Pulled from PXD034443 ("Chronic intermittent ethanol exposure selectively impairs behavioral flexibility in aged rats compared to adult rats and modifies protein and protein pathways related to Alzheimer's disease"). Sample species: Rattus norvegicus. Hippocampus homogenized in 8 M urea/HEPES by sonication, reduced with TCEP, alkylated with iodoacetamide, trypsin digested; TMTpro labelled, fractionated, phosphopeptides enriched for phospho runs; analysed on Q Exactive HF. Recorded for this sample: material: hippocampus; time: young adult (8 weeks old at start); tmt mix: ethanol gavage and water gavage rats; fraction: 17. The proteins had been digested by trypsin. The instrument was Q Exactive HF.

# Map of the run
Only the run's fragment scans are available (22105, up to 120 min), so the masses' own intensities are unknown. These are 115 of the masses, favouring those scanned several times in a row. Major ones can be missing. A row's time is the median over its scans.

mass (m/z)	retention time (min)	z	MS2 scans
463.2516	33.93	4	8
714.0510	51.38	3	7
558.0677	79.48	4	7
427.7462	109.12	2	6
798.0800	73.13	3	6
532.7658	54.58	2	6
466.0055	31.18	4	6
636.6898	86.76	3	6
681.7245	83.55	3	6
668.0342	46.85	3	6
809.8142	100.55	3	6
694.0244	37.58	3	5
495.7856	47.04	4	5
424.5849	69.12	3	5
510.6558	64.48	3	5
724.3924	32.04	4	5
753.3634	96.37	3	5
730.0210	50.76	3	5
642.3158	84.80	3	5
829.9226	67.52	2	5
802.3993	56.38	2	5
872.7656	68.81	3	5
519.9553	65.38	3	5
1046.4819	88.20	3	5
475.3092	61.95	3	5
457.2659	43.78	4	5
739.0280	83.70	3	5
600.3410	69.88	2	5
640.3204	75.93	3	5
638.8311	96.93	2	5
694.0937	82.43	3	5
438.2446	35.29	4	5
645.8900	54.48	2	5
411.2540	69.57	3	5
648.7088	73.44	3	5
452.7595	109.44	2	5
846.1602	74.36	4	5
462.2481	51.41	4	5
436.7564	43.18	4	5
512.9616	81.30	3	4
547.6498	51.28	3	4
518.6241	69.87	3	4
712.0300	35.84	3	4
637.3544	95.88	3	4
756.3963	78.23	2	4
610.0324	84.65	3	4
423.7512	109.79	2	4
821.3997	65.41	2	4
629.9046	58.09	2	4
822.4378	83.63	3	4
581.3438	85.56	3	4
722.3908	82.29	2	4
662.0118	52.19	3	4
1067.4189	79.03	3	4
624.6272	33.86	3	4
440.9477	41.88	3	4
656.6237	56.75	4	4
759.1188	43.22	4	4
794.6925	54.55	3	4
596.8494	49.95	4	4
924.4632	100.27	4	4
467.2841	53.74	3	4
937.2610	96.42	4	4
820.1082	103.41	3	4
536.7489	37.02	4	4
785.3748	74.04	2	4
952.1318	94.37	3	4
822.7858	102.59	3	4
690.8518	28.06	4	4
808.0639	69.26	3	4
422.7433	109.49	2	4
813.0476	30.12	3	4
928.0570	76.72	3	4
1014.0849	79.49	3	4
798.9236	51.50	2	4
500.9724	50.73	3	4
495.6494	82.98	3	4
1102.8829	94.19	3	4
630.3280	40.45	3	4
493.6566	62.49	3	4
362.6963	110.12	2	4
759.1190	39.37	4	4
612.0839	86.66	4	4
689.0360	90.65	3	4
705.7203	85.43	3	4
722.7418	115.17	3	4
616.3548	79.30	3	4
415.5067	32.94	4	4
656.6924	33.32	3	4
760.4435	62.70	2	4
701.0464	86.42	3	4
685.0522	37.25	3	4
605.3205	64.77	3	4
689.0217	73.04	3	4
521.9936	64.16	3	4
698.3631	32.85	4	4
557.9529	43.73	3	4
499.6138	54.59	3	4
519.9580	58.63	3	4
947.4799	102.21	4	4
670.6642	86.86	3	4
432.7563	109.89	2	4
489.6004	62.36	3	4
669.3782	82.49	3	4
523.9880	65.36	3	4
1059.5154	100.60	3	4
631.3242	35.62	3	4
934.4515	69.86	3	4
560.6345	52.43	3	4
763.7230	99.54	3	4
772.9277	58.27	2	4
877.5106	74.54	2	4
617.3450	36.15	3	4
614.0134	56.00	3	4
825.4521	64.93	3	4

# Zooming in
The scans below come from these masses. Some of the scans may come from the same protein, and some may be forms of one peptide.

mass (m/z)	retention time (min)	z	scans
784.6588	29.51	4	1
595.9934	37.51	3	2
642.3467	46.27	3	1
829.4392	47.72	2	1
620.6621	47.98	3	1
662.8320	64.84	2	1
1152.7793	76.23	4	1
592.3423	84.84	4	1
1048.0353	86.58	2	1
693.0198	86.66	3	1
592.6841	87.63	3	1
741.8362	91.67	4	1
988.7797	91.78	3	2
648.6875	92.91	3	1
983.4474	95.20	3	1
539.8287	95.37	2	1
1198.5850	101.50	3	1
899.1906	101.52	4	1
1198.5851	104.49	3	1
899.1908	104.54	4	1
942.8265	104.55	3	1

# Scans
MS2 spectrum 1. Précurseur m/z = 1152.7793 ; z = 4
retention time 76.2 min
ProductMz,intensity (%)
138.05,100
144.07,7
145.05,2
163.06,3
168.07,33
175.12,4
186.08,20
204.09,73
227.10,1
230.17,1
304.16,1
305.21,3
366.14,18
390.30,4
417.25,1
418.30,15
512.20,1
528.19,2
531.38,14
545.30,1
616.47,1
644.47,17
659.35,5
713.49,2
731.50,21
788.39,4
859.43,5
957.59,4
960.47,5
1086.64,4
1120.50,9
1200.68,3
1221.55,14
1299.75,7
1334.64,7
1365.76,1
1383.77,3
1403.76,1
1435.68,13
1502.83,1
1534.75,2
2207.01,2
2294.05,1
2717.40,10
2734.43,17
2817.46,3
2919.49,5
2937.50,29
Suggested sequence: (tmtpro)-IIISPEENVTLTC(cam)TAENQLER with an N-glycan of about 1874 Da, composition not settled
Conf.: 0.90
Protein: CD166 antigen (Alcam, O35112)
Peak identities: ox HexNAc fragment at 138.05, ox HexNAc fragment at 144.07, ox HexNAc-2H2O at 168.07, y1 at 175.12, ox HexNAc-H2O at 186.08, ox HexNAc at 204.09, internal PE at 227.10, y2 at 304.16, tag ion at 305.21, ox HexHexNAc at 366.14, a1 at 390.30, y3 at 417.25, b1 at 418.30, ox HexHexNAcFuc at 512.20, ox Hex2HexNAc at 528.19, b2 at 531.38, y4 at 545.30, a3 at 616.47, b3 at 644.47, y5 at 659.35, b4-18 at 713.49, b4 at 731.50, y6 at 788.39, y7 at 859.43, b6 at 957.59, y8 at 960.47, b7 at 1086.64, y9 at 1120.50, b8 at 1200.68, y10 at 1221.55, b9 at 1299.75, y11 at 1334.64, b10-17 at 1383.77, y12 at 1435.68, y13 at 1534.75, Y0 at 2734.43, Y1 at 2937.50

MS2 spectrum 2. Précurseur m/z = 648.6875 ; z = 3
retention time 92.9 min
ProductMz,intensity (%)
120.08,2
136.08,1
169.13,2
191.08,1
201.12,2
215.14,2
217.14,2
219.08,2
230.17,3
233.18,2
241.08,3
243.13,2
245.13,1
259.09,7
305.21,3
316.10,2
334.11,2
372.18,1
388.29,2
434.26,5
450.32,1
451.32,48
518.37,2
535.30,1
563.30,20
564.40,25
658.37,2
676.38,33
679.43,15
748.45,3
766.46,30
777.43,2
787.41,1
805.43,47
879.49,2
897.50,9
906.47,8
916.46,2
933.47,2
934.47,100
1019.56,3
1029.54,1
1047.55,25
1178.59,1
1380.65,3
Suggested sequence: (tmtpro)-EELEELMSDIK(tmtpro)
Conf.: 0.99
Protein: Syntaxin-1A (Stx1a, P32851)
Peak identities: internal MS-28 at 191.08, internal EL-28 at 215.14, internal LM-28 at 217.14, internal MS at 219.08, internal EE-18 at 241.08, internal EL at 243.13, internal LM at 245.13, internal EE at 259.09, tag ion at 305.21, internal MSD-18 at 316.10, internal MSD at 334.11, internal ELE at 372.18, b1 at 434.26, y1 at 451.32, a2 at 535.30, b2 at 563.30, y2 at 564.40, b3-18 at 658.37, b3 at 676.38, y3 at 679.43, y4-18 at 748.45, y4 at 766.46, a4 at 777.43, b4-18 at 787.41, b4 at 805.43, y5-18 at 879.49, y5 at 897.50, a5 at 906.47, b5-18 at 916.46, b5 at 934.47, a6 at 1019.56, b6-18 at 1029.54, b6 at 1047.55, b7 at 1178.59, b9 at 1380.65

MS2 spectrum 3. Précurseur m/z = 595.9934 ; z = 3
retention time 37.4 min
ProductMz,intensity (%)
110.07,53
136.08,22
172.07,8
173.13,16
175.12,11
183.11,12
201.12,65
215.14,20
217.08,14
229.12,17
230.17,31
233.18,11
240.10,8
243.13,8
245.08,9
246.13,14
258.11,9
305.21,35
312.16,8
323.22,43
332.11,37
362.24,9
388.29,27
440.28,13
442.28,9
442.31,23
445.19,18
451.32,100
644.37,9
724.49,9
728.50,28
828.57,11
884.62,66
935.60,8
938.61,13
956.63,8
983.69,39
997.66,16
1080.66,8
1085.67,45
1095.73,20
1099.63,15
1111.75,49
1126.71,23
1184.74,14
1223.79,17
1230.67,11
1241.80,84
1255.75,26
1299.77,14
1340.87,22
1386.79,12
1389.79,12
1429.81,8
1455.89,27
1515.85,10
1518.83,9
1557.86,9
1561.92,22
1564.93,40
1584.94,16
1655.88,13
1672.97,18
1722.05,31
Suggested sequence: DLGNMEENK(tmtpro)K(tmtpro)
Conf.: 0.99
Protein: CD166 antigen (Alcam, O35112)
Peak identities: a2 at 201.12, b2 at 229.12, tag ion at 305.21, y2^2 at 442.31, y1 at 451.32, y3 at 997.66, y4 at 1126.71, y5 at 1255.75, y6 at 1386.79, y8 at 1557.86

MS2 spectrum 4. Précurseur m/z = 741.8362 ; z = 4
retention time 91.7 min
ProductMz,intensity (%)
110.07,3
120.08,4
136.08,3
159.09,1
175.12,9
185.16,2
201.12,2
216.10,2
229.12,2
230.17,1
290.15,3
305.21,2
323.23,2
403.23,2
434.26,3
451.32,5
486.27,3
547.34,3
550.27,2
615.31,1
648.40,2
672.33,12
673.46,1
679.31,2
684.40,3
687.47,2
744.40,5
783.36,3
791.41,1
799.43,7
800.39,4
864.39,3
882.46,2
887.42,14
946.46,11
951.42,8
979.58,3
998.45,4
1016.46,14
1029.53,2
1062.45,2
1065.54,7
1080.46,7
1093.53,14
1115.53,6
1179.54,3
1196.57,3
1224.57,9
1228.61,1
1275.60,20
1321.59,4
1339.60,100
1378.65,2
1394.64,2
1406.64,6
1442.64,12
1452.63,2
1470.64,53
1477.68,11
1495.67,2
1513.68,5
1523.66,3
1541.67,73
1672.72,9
Suggested sequence: (tmtpro)-ELHDM(ox)FMDMAMLVESQGEM(ox)IDR
Conf.: 0.99
Protein: Syntaxin-1A (Stx1a, P32851)
Peak identities: imm H at 110.07, imm F at 120.08, y1 at 175.12, internal VE-28 at 201.12, internal SQ at 216.10, internal VE at 229.12, y2 at 290.15, tag ion at 305.21, y3 at 403.23, b1 at 434.26, y4-64 at 486.27, b2 at 547.34, y4 at 550.27, y5-64 at 615.31, y6-64 at 672.33, y5 at 679.31, b3 at 684.40, b4 at 799.43, y7-64 at 800.39, y7 at 864.39, b5-64 at 882.46, y8-64 at 887.42, b5 at 946.46, y8 at 951.42, b14-18^2 at 998.45, y9-64 at 1016.46, b6-64 at 1029.53, y9-18 at 1062.45, a6 at 1065.54, y9 at 1080.46, b6 at 1093.53, y10-64 at 1115.53, y10 at 1179.54, a7 at 1196.57, b7 at 1224.57, y11-64 at 1228.61, b8-64 at 1275.60, b8-18 at 1321.59, b8 at 1339.60, y12-17 at 1406.64, a9 at 1442.64, b9-18 at 1452.63, b9 at 1470.64, y13-17 at 1477.68, a10 at 1513.68, b10-18 at 1523.66, b10 at 1541.67, b11 at 1672.72

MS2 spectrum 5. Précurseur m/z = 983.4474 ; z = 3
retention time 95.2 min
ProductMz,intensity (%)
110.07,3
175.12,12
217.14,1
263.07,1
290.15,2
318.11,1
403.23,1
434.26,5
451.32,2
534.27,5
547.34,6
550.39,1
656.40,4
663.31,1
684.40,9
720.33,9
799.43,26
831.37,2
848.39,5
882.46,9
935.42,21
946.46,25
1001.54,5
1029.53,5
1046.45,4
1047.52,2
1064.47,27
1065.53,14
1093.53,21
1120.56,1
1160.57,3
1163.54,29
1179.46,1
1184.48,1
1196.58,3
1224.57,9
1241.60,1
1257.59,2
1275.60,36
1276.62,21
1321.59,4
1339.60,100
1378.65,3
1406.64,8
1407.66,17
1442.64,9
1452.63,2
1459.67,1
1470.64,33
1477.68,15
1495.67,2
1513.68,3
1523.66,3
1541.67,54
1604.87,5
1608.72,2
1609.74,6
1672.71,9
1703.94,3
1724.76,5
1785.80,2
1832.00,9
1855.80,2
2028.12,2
Compared with scan 4, the neutral mass is about 16.00 Da lighter. Shared peaks include scan 4's b7, b8, b9, b10, b11, y1, y2 and y3. Shifted by that mass: scan 4's y4 to 534.27, y5 to 663.31, y7 to 848.39, y8 to 935.42, y9 to 1064.47.
Suggested sequence: (tmtpro)-ELHDM(ox)FMDMAMLVESQGEMIDR
Conf.: 0.99
Protein: Syntaxin-1A (Stx1a, P32851)
Peak identities: imm H at 110.07, y1 at 175.12, internal DM(ox) at 263.07, y2 at 290.15, internal DMA at 318.11, y3 at 403.23, b1 at 434.26, y4 at 534.27, b2 at 547.34, a3 at 656.40, y5 at 663.31, b3 at 684.40, y6 at 720.33, b4 at 799.43, y7-17 at 831.37, y7 at 848.39, b5-64 at 882.46, y8 at 935.42, b5 at 946.46, b6-64 at 1029.53, y9-18 at 1046.45, y9 at 1064.47, a6 at 1065.53, b6 at 1093.53, b7-64 at 1160.57, y10 at 1163.54, a7 at 1196.58, b7 at 1224.57, b8-64 at 1275.60, y11 at 1276.62, b8-18 at 1321.59, b8 at 1339.60, b9-64 at 1406.64, y12 at 1407.66, a9 at 1442.64, b9-18 at 1452.63, b9 at 1470.64, b10-64 at 1477.68, a10 at 1513.68, b10-18 at 1523.66, b10 at 1541.67, b11-64 at 1608.72, y14 at 1609.74, b11 at 1672.71, y15 at 1724.76, b12 at 1785.80, y16 at 1855.80

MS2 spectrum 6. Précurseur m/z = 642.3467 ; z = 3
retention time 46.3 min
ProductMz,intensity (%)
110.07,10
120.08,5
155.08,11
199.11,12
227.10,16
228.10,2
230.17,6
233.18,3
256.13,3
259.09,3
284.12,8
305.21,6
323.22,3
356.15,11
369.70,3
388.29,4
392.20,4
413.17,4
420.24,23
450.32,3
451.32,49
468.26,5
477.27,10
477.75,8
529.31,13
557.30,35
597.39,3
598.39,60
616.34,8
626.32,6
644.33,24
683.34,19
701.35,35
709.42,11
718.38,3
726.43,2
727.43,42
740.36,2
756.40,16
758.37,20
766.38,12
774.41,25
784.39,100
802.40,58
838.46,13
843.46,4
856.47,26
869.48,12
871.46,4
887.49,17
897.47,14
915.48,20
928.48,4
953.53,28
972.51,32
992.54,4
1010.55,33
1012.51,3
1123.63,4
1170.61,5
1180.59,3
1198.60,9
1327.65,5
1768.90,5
Suggested sequence: (tmtpro)-DHSGTLGPEEFK(tmtpro)
Conf.: 0.99
Protein: Alpha-actinin-1 (Actn1, Q9Z1P2)
Peak identities: imm H at 110.07, imm F at 120.08, internal GP at 155.08, internal PE-28 at 199.11, internal PE at 227.10, internal EE at 259.09, internal GPE at 284.12, tag ion at 305.21, internal PEE at 356.15, internal GPEE at 413.17, b1 at 420.24, y1 at 451.32, y5-18^2 at 468.26, y5^2 at 477.27, b7-18^2 at 477.75, a2 at 529.31, b2 at 557.30, y2 at 598.39, a3 at 616.34, b3-18 at 626.32, b3 at 644.33, b4-18 at 683.34, b4 at 701.35, y3-18 at 709.42, y3 at 727.43, a5 at 774.41, b5-18 at 784.39, b5 at 802.40, y4-18 at 838.46, y4 at 856.47, a6 at 887.49, b6-18 at 897.47, b6 at 915.48, y5 at 953.53, b7 at 972.51, y6-18 at 992.54, y6 at 1010.55, y7 at 1123.63, a9 at 1170.61, b9-18 at 1180.59, b9 at 1198.60, b10 at 1327.65

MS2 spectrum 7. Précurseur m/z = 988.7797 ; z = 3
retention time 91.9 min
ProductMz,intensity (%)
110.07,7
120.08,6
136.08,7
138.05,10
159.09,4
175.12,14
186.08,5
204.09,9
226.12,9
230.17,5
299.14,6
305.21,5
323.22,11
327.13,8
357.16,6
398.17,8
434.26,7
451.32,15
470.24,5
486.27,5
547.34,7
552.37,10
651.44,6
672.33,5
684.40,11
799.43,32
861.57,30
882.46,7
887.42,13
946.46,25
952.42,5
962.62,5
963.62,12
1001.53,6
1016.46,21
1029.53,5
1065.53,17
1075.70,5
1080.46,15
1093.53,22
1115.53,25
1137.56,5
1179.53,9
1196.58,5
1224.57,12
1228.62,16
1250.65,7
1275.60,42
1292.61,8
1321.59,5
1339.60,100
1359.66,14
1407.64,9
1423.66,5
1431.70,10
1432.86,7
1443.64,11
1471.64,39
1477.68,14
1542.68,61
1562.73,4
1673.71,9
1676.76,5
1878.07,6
Same neutral mass as scan 4, at another charge and at about the same time. Shared peaks include scan 4's b4, b5, b6, b7, b8, y1, y9 and y10.
Suggested sequence: (tmtpro)-ELHDM(ox)FMDMAMLVESQGEM(ox)IDR
Conf.: 0.99
Protein: Syntaxin-1A (Stx1a, P32851)
Peak identities: imm H at 110.07, imm F at 120.08, y1 at 175.12, tag ion at 305.21, b1 at 434.26, y4-64 at 486.27, b2 at 547.34, y6-64 at 672.33, b3 at 684.40, b4 at 799.43, b5-64 at 882.46, y8-64 at 887.42, b5 at 946.46, y9-64 at 1016.46, b6-64 at 1029.53, a6 at 1065.53, y9 at 1080.46, b6 at 1093.53, y10-64 at 1115.53, y10 at 1179.53, a7 at 1196.58, b7 at 1224.57, y11-64 at 1228.62, b8-64 at 1275.60, y11 at 1292.61, b8-18 at 1321.59, b8 at 1339.60, y12-64 at 1359.66, y12 at 1423.66, y13-17 at 1477.68, y15-64 at 1676.76

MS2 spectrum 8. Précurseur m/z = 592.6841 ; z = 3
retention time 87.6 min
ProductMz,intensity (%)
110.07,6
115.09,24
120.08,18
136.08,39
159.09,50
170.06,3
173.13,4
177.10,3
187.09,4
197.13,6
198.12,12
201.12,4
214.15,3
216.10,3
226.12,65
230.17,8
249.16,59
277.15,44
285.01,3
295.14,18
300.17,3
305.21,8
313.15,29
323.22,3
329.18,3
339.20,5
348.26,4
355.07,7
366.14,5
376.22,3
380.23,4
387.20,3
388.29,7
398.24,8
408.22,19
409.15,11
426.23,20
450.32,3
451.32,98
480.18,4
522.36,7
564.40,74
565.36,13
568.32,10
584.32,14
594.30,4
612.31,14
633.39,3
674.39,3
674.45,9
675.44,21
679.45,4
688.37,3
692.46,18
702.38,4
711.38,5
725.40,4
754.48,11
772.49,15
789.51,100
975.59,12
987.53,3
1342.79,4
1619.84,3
Suggested sequence: LYVPQSLWPQIK(tmtpro)
Conf.: 0.99
Protein: Multifunctional fusion protein (Aldh4a1, B4F768)
Peak identities: imm Y at 136.08, imm W at 159.09, internal SL-28 at 173.13, internal VP at 197.13, internal PQ-28 at 198.12, internal SL at 201.12, internal QS at 216.10, internal PQ at 226.12, a2 at 249.16, b2 at 277.15, internal PQS-18 at 295.14, internal LW at 300.17, tag ion at 305.21, internal PQS at 313.15, internal PQI at 339.20, b3 at 376.22, internal SLW at 387.20, internal PQSL at 426.23, y1 at 451.32, y2 at 564.40, internal PQSLW at 612.31, y3-18 at 674.45, y3-17 at 675.44, b6 at 688.37, y3 at 692.46, y4-17 at 772.49, y4 at 789.51, y5 at 975.59, b8 at 987.53

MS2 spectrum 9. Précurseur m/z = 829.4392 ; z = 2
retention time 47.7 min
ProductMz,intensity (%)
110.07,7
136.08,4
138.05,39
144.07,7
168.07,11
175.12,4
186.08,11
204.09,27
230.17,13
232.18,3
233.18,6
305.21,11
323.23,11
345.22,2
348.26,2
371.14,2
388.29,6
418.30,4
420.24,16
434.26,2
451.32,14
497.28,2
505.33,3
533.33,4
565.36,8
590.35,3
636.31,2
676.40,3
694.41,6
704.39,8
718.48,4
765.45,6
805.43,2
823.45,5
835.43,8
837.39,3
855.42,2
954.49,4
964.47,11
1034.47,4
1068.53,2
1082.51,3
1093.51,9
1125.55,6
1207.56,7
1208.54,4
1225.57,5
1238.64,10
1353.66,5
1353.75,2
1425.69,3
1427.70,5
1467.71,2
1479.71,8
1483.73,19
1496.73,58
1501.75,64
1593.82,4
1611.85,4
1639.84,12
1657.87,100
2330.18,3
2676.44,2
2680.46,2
Suggested sequence: (tmtpro)-DLGNMEENK(tmtpro)
Conf.: 0.99
Protein: CD166 antigen (Alcam, O35112)
Peak identities: tag ion at 305.21, b1 at 420.24, y1 at 451.32, a2 at 505.33, b2 at 533.33, y2 at 565.36, b3 at 590.35, y3-18 at 676.40, y3 at 694.41, b4 at 704.39, y4-18 at 805.43, y4 at 823.45, b5 at 835.43, y5 at 954.49, b6 at 964.47, y6 at 1068.53, b7 at 1093.51, y7 at 1125.55, b8 at 1207.56, y8 at 1238.64, precursor at 1657.87

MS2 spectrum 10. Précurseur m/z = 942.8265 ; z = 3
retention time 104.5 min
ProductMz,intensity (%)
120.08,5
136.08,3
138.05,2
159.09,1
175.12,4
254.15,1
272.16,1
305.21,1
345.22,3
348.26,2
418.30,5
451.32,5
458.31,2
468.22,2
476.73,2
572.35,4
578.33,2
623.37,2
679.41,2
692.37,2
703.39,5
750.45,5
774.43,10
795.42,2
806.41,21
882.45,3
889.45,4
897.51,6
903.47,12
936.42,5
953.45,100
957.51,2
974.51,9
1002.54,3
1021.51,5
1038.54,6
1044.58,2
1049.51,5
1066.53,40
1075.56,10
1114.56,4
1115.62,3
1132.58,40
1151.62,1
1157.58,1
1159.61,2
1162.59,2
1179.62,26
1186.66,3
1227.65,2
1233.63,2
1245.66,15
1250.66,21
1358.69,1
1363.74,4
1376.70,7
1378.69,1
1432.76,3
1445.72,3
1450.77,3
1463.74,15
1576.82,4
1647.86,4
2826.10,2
Suggested sequence: (tmtpro)-IC(cam)NNM(ox)LLAISMIGTAEAMNLGIR
Conf.: 0.99
Protein: 3-hydroxyisobutyrate dehydrogenase, mitochondrial (Hibadh, P29266)
Peak identities: y1 at 175.12, internal AIS-18 at 254.15, internal AIS at 272.16, tag ion at 305.21, y3 at 345.22, b1 at 418.30, y4 at 458.31, y5 at 572.35, b2 at 578.33, b3 at 692.37, y6 at 703.39, y7 at 774.43, b4 at 806.41, b5-64 at 889.45, y8 at 903.47, b5-17 at 936.42, b5 at 953.45, y9 at 974.51, b6-64 at 1002.54, a6 at 1038.54, b6-17 at 1049.51, b6 at 1066.53, y10 at 1075.56, y11-18 at 1114.56, b7-64 at 1115.62, y11 at 1132.58, a7 at 1151.62, b7-17 at 1162.59, b7 at 1179.62, b8-64 at 1186.66, y12-18 at 1227.65, b8-17 at 1233.63, y12 at 1245.66, b8 at 1250.66, y13-18 at 1358.69, b9 at 1363.74, y13 at 1376.70, b10-18 at 1432.76, y14-18 at 1445.72, b10 at 1450.77, y14 at 1463.74, y15 at 1576.82, y16 at 1647.86

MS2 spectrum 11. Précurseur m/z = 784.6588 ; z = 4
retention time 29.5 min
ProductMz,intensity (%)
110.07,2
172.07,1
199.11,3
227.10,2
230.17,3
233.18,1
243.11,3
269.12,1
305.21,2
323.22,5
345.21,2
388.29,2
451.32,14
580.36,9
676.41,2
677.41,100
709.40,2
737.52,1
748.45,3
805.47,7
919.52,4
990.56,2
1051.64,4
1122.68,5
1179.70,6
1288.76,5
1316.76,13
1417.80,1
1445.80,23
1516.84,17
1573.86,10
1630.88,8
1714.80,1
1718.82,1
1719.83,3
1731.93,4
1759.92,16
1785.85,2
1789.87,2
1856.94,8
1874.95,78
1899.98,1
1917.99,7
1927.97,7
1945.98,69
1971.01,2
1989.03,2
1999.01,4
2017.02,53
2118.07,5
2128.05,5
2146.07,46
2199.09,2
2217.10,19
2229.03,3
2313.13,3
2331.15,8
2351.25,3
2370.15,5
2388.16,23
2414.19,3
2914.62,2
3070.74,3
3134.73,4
Suggested sequence: (tmtpro)-K(tmtpro)GQEAGHEAGGEDAAEANGAPEK(tmtpro)
Conf.: 0.99
Protein: Cell growth-regulating nucleolar protein (Lyar, Q6AYK5)
Peak identities: imm H at 110.07, internal NG at 172.07, internal PE-28 at 199.11, internal PE at 227.10, internal ANG at 243.11, tag ion at 305.21, y1 at 451.32, y2 at 580.36, y3 at 677.41, b1 at 737.52, y4 at 748.45, y5 at 805.47, y6 at 919.52, y7 at 990.56, b4 at 1051.64, b5 at 1122.68, b6 at 1179.70, a7 at 1288.76, b7 at 1316.76, a8 at 1417.80, b8 at 1445.80, b9 at 1516.84, b10 at 1573.86, b11 at 1630.88, a12 at 1731.93, b12 at 1759.92, b13-18 at 1856.94, b13 at 1874.95, a14 at 1917.99, b14-18 at 1927.97, b14 at 1945.98, a15 at 1989.03, b15-18 at 1999.01, b15 at 2017.02, a16 at 2118.07, b16-18 at 2128.05, b16 at 2146.07, b17-18 at 2199.09, b17 at 2217.10, b18-18 at 2313.13, b18 at 2331.15, b19-18 at 2370.15, b19 at 2388.16

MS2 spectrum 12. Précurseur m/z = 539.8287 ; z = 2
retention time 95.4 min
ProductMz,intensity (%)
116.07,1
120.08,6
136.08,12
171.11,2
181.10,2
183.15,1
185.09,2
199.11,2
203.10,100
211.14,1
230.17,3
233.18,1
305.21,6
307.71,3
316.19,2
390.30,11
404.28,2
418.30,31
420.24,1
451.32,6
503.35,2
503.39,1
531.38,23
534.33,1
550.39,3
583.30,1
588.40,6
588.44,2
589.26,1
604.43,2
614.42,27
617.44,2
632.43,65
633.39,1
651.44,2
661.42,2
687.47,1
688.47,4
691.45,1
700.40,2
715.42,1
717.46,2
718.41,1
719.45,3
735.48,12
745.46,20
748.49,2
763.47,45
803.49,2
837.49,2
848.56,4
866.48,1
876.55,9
Suggested sequence: (tmtpro)-IITMLPS
Conf.: 0.85
Runners-up: another sequence or form 0.15
Protein: 3-hydroxyisobutyrate dehydrogenase, mitochondrial (Hibadh, P29266)
Peak identities: internal LP-28 at 183.15, y2-18 at 185.09, y2 at 203.10, internal LP at 211.14, tag ion at 305.21, y3 at 316.19, a1 at 390.30, b1 at 418.30, a2 at 503.39, b2 at 531.38, a3 at 604.43, b3-18 at 614.42, b3 at 632.43, a4 at 735.48, b4-18 at 745.46, b4 at 763.47, a5 at 848.56, b5 at 876.55

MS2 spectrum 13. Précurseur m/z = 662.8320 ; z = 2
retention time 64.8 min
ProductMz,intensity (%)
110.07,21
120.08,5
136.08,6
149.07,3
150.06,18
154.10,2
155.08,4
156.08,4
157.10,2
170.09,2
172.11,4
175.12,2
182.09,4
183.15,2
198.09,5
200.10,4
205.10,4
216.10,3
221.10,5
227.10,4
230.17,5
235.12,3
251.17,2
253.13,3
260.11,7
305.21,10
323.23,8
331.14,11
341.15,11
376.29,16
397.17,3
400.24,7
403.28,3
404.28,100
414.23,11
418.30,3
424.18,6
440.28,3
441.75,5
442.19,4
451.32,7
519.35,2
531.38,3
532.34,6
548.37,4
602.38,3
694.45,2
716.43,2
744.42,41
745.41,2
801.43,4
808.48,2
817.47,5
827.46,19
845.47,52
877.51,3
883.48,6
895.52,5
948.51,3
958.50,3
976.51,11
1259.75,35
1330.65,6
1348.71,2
Suggested sequence: (tmtpro)-VPENTMQAM
Conf.: 0.99
Protein: Alpha-actinin-1 (Actn1, Q9Z1P2)
Peak identities: y1 at 150.06, internal QA-28 at 172.11, internal NT-18 at 198.09, internal QA at 200.10, internal NT at 216.10, y2 at 221.10, internal PE at 227.10, internal MQ at 260.11, tag ion at 305.21, y3-18 at 331.14, internal PEN at 341.15, a1 at 376.29, b1 at 404.28, internal PENT at 442.19, a3 at 602.38, a4 at 716.43, b4 at 744.42, a5 at 817.47, b5-18 at 827.46, b5 at 845.47, a6 at 948.51, b6-18 at 958.50, b6 at 976.51

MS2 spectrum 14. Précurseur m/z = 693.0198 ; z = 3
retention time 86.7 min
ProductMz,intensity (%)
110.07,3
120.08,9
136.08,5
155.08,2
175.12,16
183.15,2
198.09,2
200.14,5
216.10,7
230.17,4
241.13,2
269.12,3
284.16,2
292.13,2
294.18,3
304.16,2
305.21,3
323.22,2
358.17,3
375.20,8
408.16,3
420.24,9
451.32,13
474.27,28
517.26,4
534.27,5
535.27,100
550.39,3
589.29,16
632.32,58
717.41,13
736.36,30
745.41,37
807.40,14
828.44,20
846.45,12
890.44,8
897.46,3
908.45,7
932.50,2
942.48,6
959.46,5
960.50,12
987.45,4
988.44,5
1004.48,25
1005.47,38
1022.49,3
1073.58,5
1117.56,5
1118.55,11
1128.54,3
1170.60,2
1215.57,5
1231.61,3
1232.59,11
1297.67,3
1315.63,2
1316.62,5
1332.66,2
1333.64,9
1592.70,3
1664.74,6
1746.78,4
Suggested sequence: (tmtpro)-DDPLTNLNT(-h2o)AFDVAER
Conf.: 0.85
Runners-up: another sequence or form 0.15
Protein: Alpha-actinin-1 (Actn1, Q9Z1P2)
Peak identities: imm F at 120.08, internal T(-h2o)A at 155.08, y1 at 175.12, internal NT(-h2o) at 198.09, internal TN at 216.10, internal NT(-h2o)A at 269.12, y2 at 304.16, tag ion at 305.21, y3-17 at 358.17, y3 at 375.20, b1 at 420.24, y4 at 474.27, b2-18 at 517.26, b2 at 535.27, y5 at 589.29, b3 at 632.32, a4 at 717.41, y6 at 736.36, b4 at 745.41, y7 at 807.40, b5-18 at 828.44, b5 at 846.45, y8 at 890.44, a6 at 932.50, b6-18 at 942.48, b6 at 960.50, y9-17 at 987.45, y9 at 1004.48, b7 at 1073.58, y10 at 1117.56, b8-17 at 1170.60, y11 at 1231.61, y12-17 at 1315.63, y12 at 1332.66

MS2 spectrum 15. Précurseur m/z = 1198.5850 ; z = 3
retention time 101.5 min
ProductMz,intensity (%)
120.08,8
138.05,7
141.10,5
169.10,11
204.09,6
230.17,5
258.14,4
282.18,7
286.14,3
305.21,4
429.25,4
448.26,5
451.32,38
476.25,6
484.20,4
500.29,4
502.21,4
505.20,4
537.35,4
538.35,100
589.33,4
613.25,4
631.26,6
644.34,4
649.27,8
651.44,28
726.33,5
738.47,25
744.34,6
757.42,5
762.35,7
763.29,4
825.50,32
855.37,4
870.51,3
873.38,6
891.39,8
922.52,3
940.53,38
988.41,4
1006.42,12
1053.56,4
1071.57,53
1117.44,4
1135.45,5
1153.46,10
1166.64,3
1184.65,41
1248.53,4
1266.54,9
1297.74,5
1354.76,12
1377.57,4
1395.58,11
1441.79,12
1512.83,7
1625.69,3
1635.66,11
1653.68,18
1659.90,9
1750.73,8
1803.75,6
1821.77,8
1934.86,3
Suggested sequence: TTTSEELEDM(ox)LESGNPAIFASGIIMDSSISK(tmtpro)
Conf.: 0.99
Protein: Syntaxin-1A (Stx1a, P32851)
Peak identities: imm F at 120.08, internal PA-28 at 141.10, internal PA at 169.10, internal SGI at 258.14, internal PAI at 282.18, b3-18 at 286.14, tag ion at 305.21, internal PAIF at 429.25, y1 at 451.32, internal PAIFA at 500.29, b5-18 at 502.21, internal LEDM(ox) at 505.20, y2 at 538.35, b6-18 at 631.26, b6 at 649.27, y3 at 651.44, y4 at 738.47, b7-18 at 744.34, b7 at 762.35, y5 at 825.50, b8-18 at 873.38, b8 at 891.39, y15^2 at 922.52, y6 at 940.53, b9-18 at 988.41, b9 at 1006.42, y7-18 at 1053.56, y7 at 1071.57, b10-18 at 1135.45, b10 at 1153.46, y8-18 at 1166.64, y8 at 1184.65, b11-18 at 1248.53, b11 at 1266.54, y9 at 1297.74, y10 at 1354.76, b12-18 at 1377.57, b12 at 1395.58, y11 at 1441.79, y12 at 1512.83, a15 at 1625.69, b15-18 at 1635.66, b15 at 1653.68, y13 at 1659.90, b16 at 1750.73, b17-18 at 1803.75, b17 at 1821.77, b18 at 1934.86

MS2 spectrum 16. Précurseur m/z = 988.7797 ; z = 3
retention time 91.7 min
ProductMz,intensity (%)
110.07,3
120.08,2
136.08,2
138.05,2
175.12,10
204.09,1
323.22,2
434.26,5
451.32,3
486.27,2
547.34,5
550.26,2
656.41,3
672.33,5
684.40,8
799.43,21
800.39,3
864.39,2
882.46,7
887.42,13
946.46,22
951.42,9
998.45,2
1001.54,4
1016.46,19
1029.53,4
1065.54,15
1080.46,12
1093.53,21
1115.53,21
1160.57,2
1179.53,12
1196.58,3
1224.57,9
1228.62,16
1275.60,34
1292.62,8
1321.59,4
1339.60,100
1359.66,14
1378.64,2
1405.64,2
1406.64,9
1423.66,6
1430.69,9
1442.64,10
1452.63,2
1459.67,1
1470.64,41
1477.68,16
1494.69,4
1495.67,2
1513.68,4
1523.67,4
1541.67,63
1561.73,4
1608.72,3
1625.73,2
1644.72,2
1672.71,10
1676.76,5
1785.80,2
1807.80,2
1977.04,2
The same precursor as scan 7 and at about the same time. Recurring here: scan 7's b6, b7, b8, y1, y9, y10, y11 and y12.
Suggested sequence: (tmtpro)-ELHDM(ox)FMDMAMLVESQGEM(ox)IDR
Conf.: 0.99
Protein: Syntaxin-1A (Stx1a, P32851)
Peak identities: imm H at 110.07, imm F at 120.08, y1 at 175.12, b1 at 434.26, y4-64 at 486.27, b2 at 547.34, y4 at 550.26, a3 at 656.41, y6-64 at 672.33, b3 at 684.40, b4 at 799.43, y7-64 at 800.39, y7 at 864.39, b5-64 at 882.46, y8-64 at 887.42, b5 at 946.46, y8 at 951.42, b14-18^2 at 998.45, y9-64 at 1016.46, b6-64 at 1029.53, a6 at 1065.54, y9 at 1080.46, b6 at 1093.53, y10-64 at 1115.53, b7-64 at 1160.57, y10 at 1179.53, a7 at 1196.58, b7 at 1224.57, y11-64 at 1228.62, b8-64 at 1275.60, y11 at 1292.62, b8-18 at 1321.59, b8 at 1339.60, y12-64 at 1359.66, y12-18 at 1405.64, y12-17 at 1406.64, y12 at 1423.66, y13-64 at 1430.69, a9 at 1442.64, b9-18 at 1452.63, b9 at 1470.64, y13-17 at 1477.68, y13 at 1494.69, a10 at 1513.68, b10-18 at 1523.67, b10 at 1541.67, y14-64 at 1561.73, y14-17 at 1608.72, y14 at 1625.73, a11 at 1644.72, b11 at 1672.71, y15-64 at 1676.76, b12 at 1785.80, y16-64 at 1807.80

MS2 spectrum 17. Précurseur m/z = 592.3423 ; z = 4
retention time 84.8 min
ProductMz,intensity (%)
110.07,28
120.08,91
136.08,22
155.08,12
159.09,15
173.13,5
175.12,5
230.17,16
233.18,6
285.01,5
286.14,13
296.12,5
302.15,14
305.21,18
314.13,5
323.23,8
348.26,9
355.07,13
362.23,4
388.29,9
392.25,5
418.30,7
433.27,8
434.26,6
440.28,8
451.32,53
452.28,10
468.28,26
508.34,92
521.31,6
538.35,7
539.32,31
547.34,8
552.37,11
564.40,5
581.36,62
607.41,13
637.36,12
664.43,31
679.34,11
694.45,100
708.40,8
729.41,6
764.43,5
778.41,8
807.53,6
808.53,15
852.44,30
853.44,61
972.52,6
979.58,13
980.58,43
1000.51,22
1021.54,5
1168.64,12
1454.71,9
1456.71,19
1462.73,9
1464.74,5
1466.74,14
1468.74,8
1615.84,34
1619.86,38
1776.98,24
Suggested sequence: (tmtpro)-QFGAQANVIGPWIQTK(tmtpro)
Conf.: 0.90
Protein: Alpha-actinin-1 (Actn1, Q9Z1P2)
Peak identities: imm F at 120.08, imm W at 159.09, tag ion at 305.21, b1 at 433.27, y1 at 451.32, y2 at 552.37, b3 at 637.36, b4 at 708.40, b7 at 1021.54
Likely interfering peptide: (tmtpro)-YIIIGDMGVGK(tmtpro) (3+, m/z 592.02): y2 at 508.34, b2 at 581.36, y3 at 607.41, y4 at 664.43, b3 at 694.45, b4 at 807.53, b6 at 979.58

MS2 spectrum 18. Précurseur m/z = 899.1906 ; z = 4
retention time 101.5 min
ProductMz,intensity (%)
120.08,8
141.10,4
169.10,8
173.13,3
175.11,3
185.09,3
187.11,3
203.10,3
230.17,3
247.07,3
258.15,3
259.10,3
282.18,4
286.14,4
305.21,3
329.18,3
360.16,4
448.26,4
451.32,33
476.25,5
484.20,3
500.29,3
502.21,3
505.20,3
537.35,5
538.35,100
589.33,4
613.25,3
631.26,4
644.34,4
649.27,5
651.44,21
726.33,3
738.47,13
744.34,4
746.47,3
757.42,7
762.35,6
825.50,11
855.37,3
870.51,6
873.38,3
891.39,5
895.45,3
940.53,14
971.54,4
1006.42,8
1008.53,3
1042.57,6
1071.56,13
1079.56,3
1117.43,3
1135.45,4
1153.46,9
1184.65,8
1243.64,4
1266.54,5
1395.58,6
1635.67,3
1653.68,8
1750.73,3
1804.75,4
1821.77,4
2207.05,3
Same neutral mass as scan 15, at another charge and at about the same time. The peaks in common include that scan's y1, y2, y3, y4, y5, y6, y7 and y8.
Suggested sequence: TTTSEELEDM(ox)LESGNPAIFASGIIMDSSISK(tmtpro)
Conf.: 0.99
Protein: Syntaxin-1A (Stx1a, P32851)
Peak identities: imm F at 120.08, internal PA-28 at 141.10, internal PA at 169.10, a2 at 175.11, b2-18 at 185.09, b2 at 203.10, internal MD at 247.07, internal SGI at 258.15, internal SGN at 259.10, internal PAI at 282.18, b3-18 at 286.14, tag ion at 305.21, internal ASGI at 329.18, internal IMD at 360.16, y1 at 451.32, internal PAIFA at 500.29, b5-18 at 502.21, internal LEDM(ox) at 505.20, y2 at 538.35, b6-18 at 631.26, b6 at 649.27, y3 at 651.44, y4 at 738.47, b7-18 at 744.34, b7 at 762.35, y5 at 825.50, b8-18 at 873.38, b8 at 891.39, y6 at 940.53, b9 at 1006.42, y7 at 1071.56, b10-18 at 1135.45, b10 at 1153.46, y8 at 1184.65, b11 at 1266.54, b12 at 1395.58, b15-18 at 1635.67, b15 at 1653.68, b16 at 1750.73, b17-17 at 1804.75, b17 at 1821.77

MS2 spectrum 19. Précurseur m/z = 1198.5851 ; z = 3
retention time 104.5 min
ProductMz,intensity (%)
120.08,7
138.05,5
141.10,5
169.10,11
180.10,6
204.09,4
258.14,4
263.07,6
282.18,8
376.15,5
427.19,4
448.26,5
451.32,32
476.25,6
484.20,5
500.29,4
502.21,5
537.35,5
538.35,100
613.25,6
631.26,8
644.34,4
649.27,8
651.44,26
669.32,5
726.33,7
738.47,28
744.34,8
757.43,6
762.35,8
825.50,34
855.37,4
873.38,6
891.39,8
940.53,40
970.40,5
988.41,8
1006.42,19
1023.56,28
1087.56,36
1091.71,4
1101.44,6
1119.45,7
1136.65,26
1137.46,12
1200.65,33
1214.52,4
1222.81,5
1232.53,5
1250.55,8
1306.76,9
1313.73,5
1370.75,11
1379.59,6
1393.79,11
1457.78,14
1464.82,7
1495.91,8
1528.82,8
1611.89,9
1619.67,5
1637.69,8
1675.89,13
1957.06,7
The same neutral mass as scan 18, in a different charge state, but 3 min later. A modification may sit on another residue here, which would move the fragments between the two sites. Recurring here: scan 18's b8, b9, y1, y2, y3, y4, y5 and y6.
Suggested sequence: TTTSEELEDMLESGNPAIFASGIIM(ox)DSSISK(tmtpro)
Conf.: 0.99
Protein: Syntaxin-1A (Stx1a, P32851)
Peak identities: imm F at 120.08, internal PA-28 at 141.10, internal PA at 169.10, internal SGI at 258.14, internal M(ox)D at 263.07, internal PAI at 282.18, internal IM(ox)D at 376.15, y1 at 451.32, internal PAIFA at 500.29, b5-18 at 502.21, y2 at 538.35, b6-18 at 631.26, b6 at 649.27, y3 at 651.44, y4 at 738.47, b7-18 at 744.34, b7 at 762.35, y5 at 825.50, b8-18 at 873.38, b8 at 891.39, y6 at 940.53, b9-18 at 988.41, b9 at 1006.42, y7-64 at 1023.56, y7 at 1087.56, b10-18 at 1119.45, y8-64 at 1136.65, b10 at 1137.46, y8 at 1200.65, b11-18 at 1232.53, b11 at 1250.55, y10-64 at 1306.76, y9 at 1313.73, y10 at 1370.75, b12 at 1379.59, y11-64 at 1393.79, y11 at 1457.78, y12-64 at 1464.82, y12 at 1528.82, y13-64 at 1611.89, b15-18 at 1619.67, b15 at 1637.69, y13 at 1675.89, y16 at 1957.06

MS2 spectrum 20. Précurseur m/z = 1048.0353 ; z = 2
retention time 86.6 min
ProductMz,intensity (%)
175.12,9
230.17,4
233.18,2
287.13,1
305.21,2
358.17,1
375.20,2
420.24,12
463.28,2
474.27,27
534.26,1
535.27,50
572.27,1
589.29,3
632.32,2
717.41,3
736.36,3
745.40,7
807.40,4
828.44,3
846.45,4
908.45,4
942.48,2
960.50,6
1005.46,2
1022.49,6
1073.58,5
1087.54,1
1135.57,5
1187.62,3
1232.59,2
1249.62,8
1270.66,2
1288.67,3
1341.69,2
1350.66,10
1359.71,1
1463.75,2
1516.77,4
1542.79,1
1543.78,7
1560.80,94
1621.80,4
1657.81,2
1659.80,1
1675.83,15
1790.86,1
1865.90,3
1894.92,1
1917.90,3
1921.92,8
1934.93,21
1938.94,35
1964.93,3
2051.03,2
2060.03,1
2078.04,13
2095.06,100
Against scan 14, the neutral mass is about 18.02 Da heavier. The peaks in common include that scan's b6, b7, y1, y3, y4, y5, y6 and y7. Moved by the same mass: that scan's y8 to 908.45, y9 to 1022.49, y10 to 1135.57, y11 to 1249.62, y12 to 1350.66.
Suggested sequence: (tmtpro)-DDPLTNLNTAFDVAER
Conf.: 0.99
Protein: Alpha-actinin-1 (Actn1, Q9Z1P2)
Peak identities: y1 at 175.12, y2-17 at 287.13, tag ion at 305.21, y3-17 at 358.17, y3 at 375.20, b1 at 420.24, y4 at 474.27, b2 at 535.27, y5-17 at 572.27, y5 at 589.29, b3 at 632.32, a4 at 717.41, y6 at 736.36, b4 at 745.40, y7 at 807.40, b5-18 at 828.44, b5 at 846.45, y8 at 908.45, b6-18 at 942.48, b6 at 960.50, y9-17 at 1005.46, y9 at 1022.49, b7 at 1073.58, y10 at 1135.57, b8 at 1187.62, y11-17 at 1232.59, y11 at 1249.62, b9-18 at 1270.66, b9 at 1288.67, b10-18 at 1341.69, y12 at 1350.66, b10 at 1359.71, y13 at 1463.75, y14-18 at 1542.79, y14-17 at 1543.78, y14 at 1560.80, b12 at 1621.80, y15-18 at 1657.81, y15 at 1675.83, precursor at 2095.06

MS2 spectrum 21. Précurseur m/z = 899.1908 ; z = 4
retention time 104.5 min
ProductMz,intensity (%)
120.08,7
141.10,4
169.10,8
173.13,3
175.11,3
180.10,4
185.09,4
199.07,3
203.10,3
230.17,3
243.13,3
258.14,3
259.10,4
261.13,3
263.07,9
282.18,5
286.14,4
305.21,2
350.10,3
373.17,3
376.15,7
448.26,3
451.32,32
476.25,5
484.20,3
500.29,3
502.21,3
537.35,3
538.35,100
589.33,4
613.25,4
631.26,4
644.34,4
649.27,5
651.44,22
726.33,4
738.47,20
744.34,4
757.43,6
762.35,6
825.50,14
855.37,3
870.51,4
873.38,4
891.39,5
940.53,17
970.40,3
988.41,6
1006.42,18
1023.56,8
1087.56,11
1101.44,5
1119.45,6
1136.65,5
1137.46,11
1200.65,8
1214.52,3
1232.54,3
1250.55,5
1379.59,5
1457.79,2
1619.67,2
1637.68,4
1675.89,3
Same neutral mass as scan 19, at another charge and at about the same time. Recurring here: scan 19's y3, y4, y5, y6, y7, y8, y11 and y13.
Suggested sequence: TTTSEELEDMLESGNPAIFASGIIM(ox)DSSISK(tmtpro)
Conf.: 0.99
Protein: Syntaxin-1A (Stx1a, P32851)
Peak identities: imm F at 120.08, internal PA-28 at 141.10, internal PA at 169.10, a2 at 175.11, b2-18 at 185.09, b2 at 203.10, internal EL at 243.13, internal SGI at 258.14, internal SGN at 259.10, internal IM(ox) at 261.13, internal M(ox)D at 263.07, internal PAI at 282.18, b3-18 at 286.14, tag ion at 305.21, internal M(ox)DS at 350.10, b4-18 at 373.17, internal IM(ox)D at 376.15, y1 at 451.32, internal PAIFA at 500.29, b5-18 at 502.21, y2 at 538.35, b6-18 at 631.26, b6 at 649.27, y3 at 651.44, y4 at 738.47, b7-18 at 744.34, b7 at 762.35, y5 at 825.50, b8-18 at 873.38, b8 at 891.39, y6 at 940.53, b9-18 at 988.41, b9 at 1006.42, y7-64 at 1023.56, y7 at 1087.56, b10-18 at 1119.45, y8-64 at 1136.65, b10 at 1137.46, y8 at 1200.65, b11-18 at 1232.54, b11 at 1250.55, b12 at 1379.59, y11 at 1457.79, b15-18 at 1619.67, b15 at 1637.68, y13 at 1675.89

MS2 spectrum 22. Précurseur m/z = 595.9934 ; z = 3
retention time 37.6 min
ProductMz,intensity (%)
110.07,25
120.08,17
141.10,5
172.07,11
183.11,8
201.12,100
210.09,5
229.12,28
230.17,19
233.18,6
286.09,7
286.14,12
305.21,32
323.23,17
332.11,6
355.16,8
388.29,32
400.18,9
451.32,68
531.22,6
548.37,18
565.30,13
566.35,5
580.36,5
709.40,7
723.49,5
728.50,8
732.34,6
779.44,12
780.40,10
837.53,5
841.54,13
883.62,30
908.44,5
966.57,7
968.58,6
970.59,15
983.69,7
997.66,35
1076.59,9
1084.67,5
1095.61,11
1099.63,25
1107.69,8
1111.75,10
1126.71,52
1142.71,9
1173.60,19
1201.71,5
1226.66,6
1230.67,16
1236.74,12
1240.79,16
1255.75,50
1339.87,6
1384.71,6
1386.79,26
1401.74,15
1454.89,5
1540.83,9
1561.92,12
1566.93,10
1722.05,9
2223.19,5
Same precursor as scan 3 and at about the same time. Shared peaks include scan 3's b2, y1, y3, y4, y5 and y6.
Suggested sequence: DLGNMEENK(tmtpro)K(tmtpro)
Conf.: 0.99
Protein: CD166 antigen (Alcam, O35112)
Peak identities: internal GN at 172.07, a2 at 201.12, b2 at 229.12, b3 at 286.14, tag ion at 305.21, b4 at 400.18, y1 at 451.32, b5 at 531.22, y2 at 883.62, y3 at 997.66, y4 at 1126.71, y5 at 1255.75, y6 at 1386.79, y8-17 at 1540.83

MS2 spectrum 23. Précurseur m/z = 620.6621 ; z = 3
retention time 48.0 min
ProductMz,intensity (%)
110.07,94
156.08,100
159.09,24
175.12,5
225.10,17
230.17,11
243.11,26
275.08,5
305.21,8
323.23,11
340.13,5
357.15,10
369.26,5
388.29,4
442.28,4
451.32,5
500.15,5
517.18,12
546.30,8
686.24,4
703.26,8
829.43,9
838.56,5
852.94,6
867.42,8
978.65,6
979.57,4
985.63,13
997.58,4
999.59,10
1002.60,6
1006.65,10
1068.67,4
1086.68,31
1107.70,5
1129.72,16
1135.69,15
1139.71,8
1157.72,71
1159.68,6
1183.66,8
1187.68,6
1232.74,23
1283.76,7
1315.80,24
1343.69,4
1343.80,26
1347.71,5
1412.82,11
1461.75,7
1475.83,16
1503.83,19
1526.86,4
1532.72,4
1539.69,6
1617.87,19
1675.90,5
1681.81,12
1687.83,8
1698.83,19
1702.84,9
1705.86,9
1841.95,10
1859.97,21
Suggested sequence: (tmtpro)-K(tmtpro)TFTAWC(cam)NSH
Conf.: 0.99
Protein: Alpha-actinin-1 (Actn1, Q9Z1P2) (or a close relative)
Peak identities: imm H at 110.07, y1 at 156.08, imm W at 159.09, y2-18 at 225.10, y2 at 243.11, internal C(cam)N at 275.08, tag ion at 305.21, y3-17 at 340.13, y3 at 357.15, b1^2 at 369.26, y4-17 at 500.15, y4 at 517.18, y5-17 at 686.24, y5 at 703.26, b2 at 838.56, b3 at 985.63, b4-18 at 1068.67, b4 at 1086.68, a5 at 1129.72, b5-18 at 1139.71, b5 at 1157.72, a6 at 1315.80, b6 at 1343.80, a7 at 1475.83, b7 at 1503.83, b8 at 1617.87, precursor at 1859.97

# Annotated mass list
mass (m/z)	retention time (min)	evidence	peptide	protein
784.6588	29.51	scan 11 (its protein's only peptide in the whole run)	(tmtpro)-K(tmtpro)GQEAGHEAGGEDAAEANGAPEK(tmtpro)	Lyar (rests on one peptide)
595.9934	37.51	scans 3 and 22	DLGNMEENK(tmtpro)K(tmtpro)	Alcam
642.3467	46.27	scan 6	(tmtpro)-DHSGTLGPEEFK(tmtpro)	Actn1
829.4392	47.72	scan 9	(tmtpro)-DLGNMEENK(tmtpro)	Alcam
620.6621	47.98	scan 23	(tmtpro)-K(tmtpro)TFTAWC(cam)NSH	Actn1 (or a close relative)
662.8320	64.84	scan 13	(tmtpro)-VPENTMQAM	Actn1
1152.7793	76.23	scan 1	(tmtpro)-IIISPEENVTLTC(cam)TAENQLER, glycosylated (about 1874 Da of glycan, composition uncertain)	Alcam
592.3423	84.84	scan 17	(tmtpro)-QFGAQANVIGPWIQTK(tmtpro)	Actn1
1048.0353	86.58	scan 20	(tmtpro)-DDPLTNLNTAFDVAER	Actn1
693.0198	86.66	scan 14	(tmtpro)-DDPLTNLNT(-h2o)AFDVAER	Actn1
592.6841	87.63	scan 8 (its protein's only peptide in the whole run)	LYVPQSLWPQIK(tmtpro)	Aldh4a1 (rests on one peptide)
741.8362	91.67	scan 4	(tmtpro)-ELHDM(ox)FMDMAMLVESQGEM(ox)IDR	Stx1a
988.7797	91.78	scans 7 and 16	(tmtpro)-ELHDM(ox)FMDMAMLVESQGEM(ox)IDR	Stx1a
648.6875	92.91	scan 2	(tmtpro)-EELEELMSDIK(tmtpro)	Stx1a
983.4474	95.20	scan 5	(tmtpro)-ELHDM(ox)FMDMAMLVESQGEMIDR	Stx1a
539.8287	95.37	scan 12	(tmtpro)-IITMLPS	Hibadh
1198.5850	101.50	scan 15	TTTSEELEDM(ox)LESGNPAIFASGIIMDSSISK(tmtpro)	Stx1a
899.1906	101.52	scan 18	TTTSEELEDM(ox)LESGNPAIFASGIIMDSSISK(tmtpro)	Stx1a
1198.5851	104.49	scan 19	TTTSEELEDMLESGNPAIFASGIIM(ox)DSSISK(tmtpro)	Stx1a
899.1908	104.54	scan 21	TTTSEELEDMLESGNPAIFASGIIM(ox)DSSISK(tmtpro)	Stx1a
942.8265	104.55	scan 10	(tmtpro)-IC(cam)NNM(ox)LLAISMIGTAEAMNLGIR	Hibadh

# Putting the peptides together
- Scans 1, 3, 9 and 22: 3 peptides of CD166 antigen (Alcam, O35112). These scans cover residues 473-493 and 564-573 of its 583 residues.
- Scans 2, 4, 5, 7, 15, 16, 18, 19 and 21: 3 peptides of Syntaxin-1A (Stx1a, P32851). These scans cover residues 73-83, 159-189 and 211-232 of its 288 residues.
- Scans 6, 13, 14, 17, 20 and 23: 5 peptides of Alpha-actinin-1 (Actn1, Q9Z1P2). These scans cover residues 35-44, 199-214, 301-309, 634-649 and 761-772 of its 892 residues. 1 of the peptides could also come from a close relative.
- Scans 10 and 12: 2 peptides of 3-hydroxyisobutyrate dehydrogenase, mitochondrial (Hibadh, P29266). These scans cover residues 98-104 and 209-231 of its 335 residues.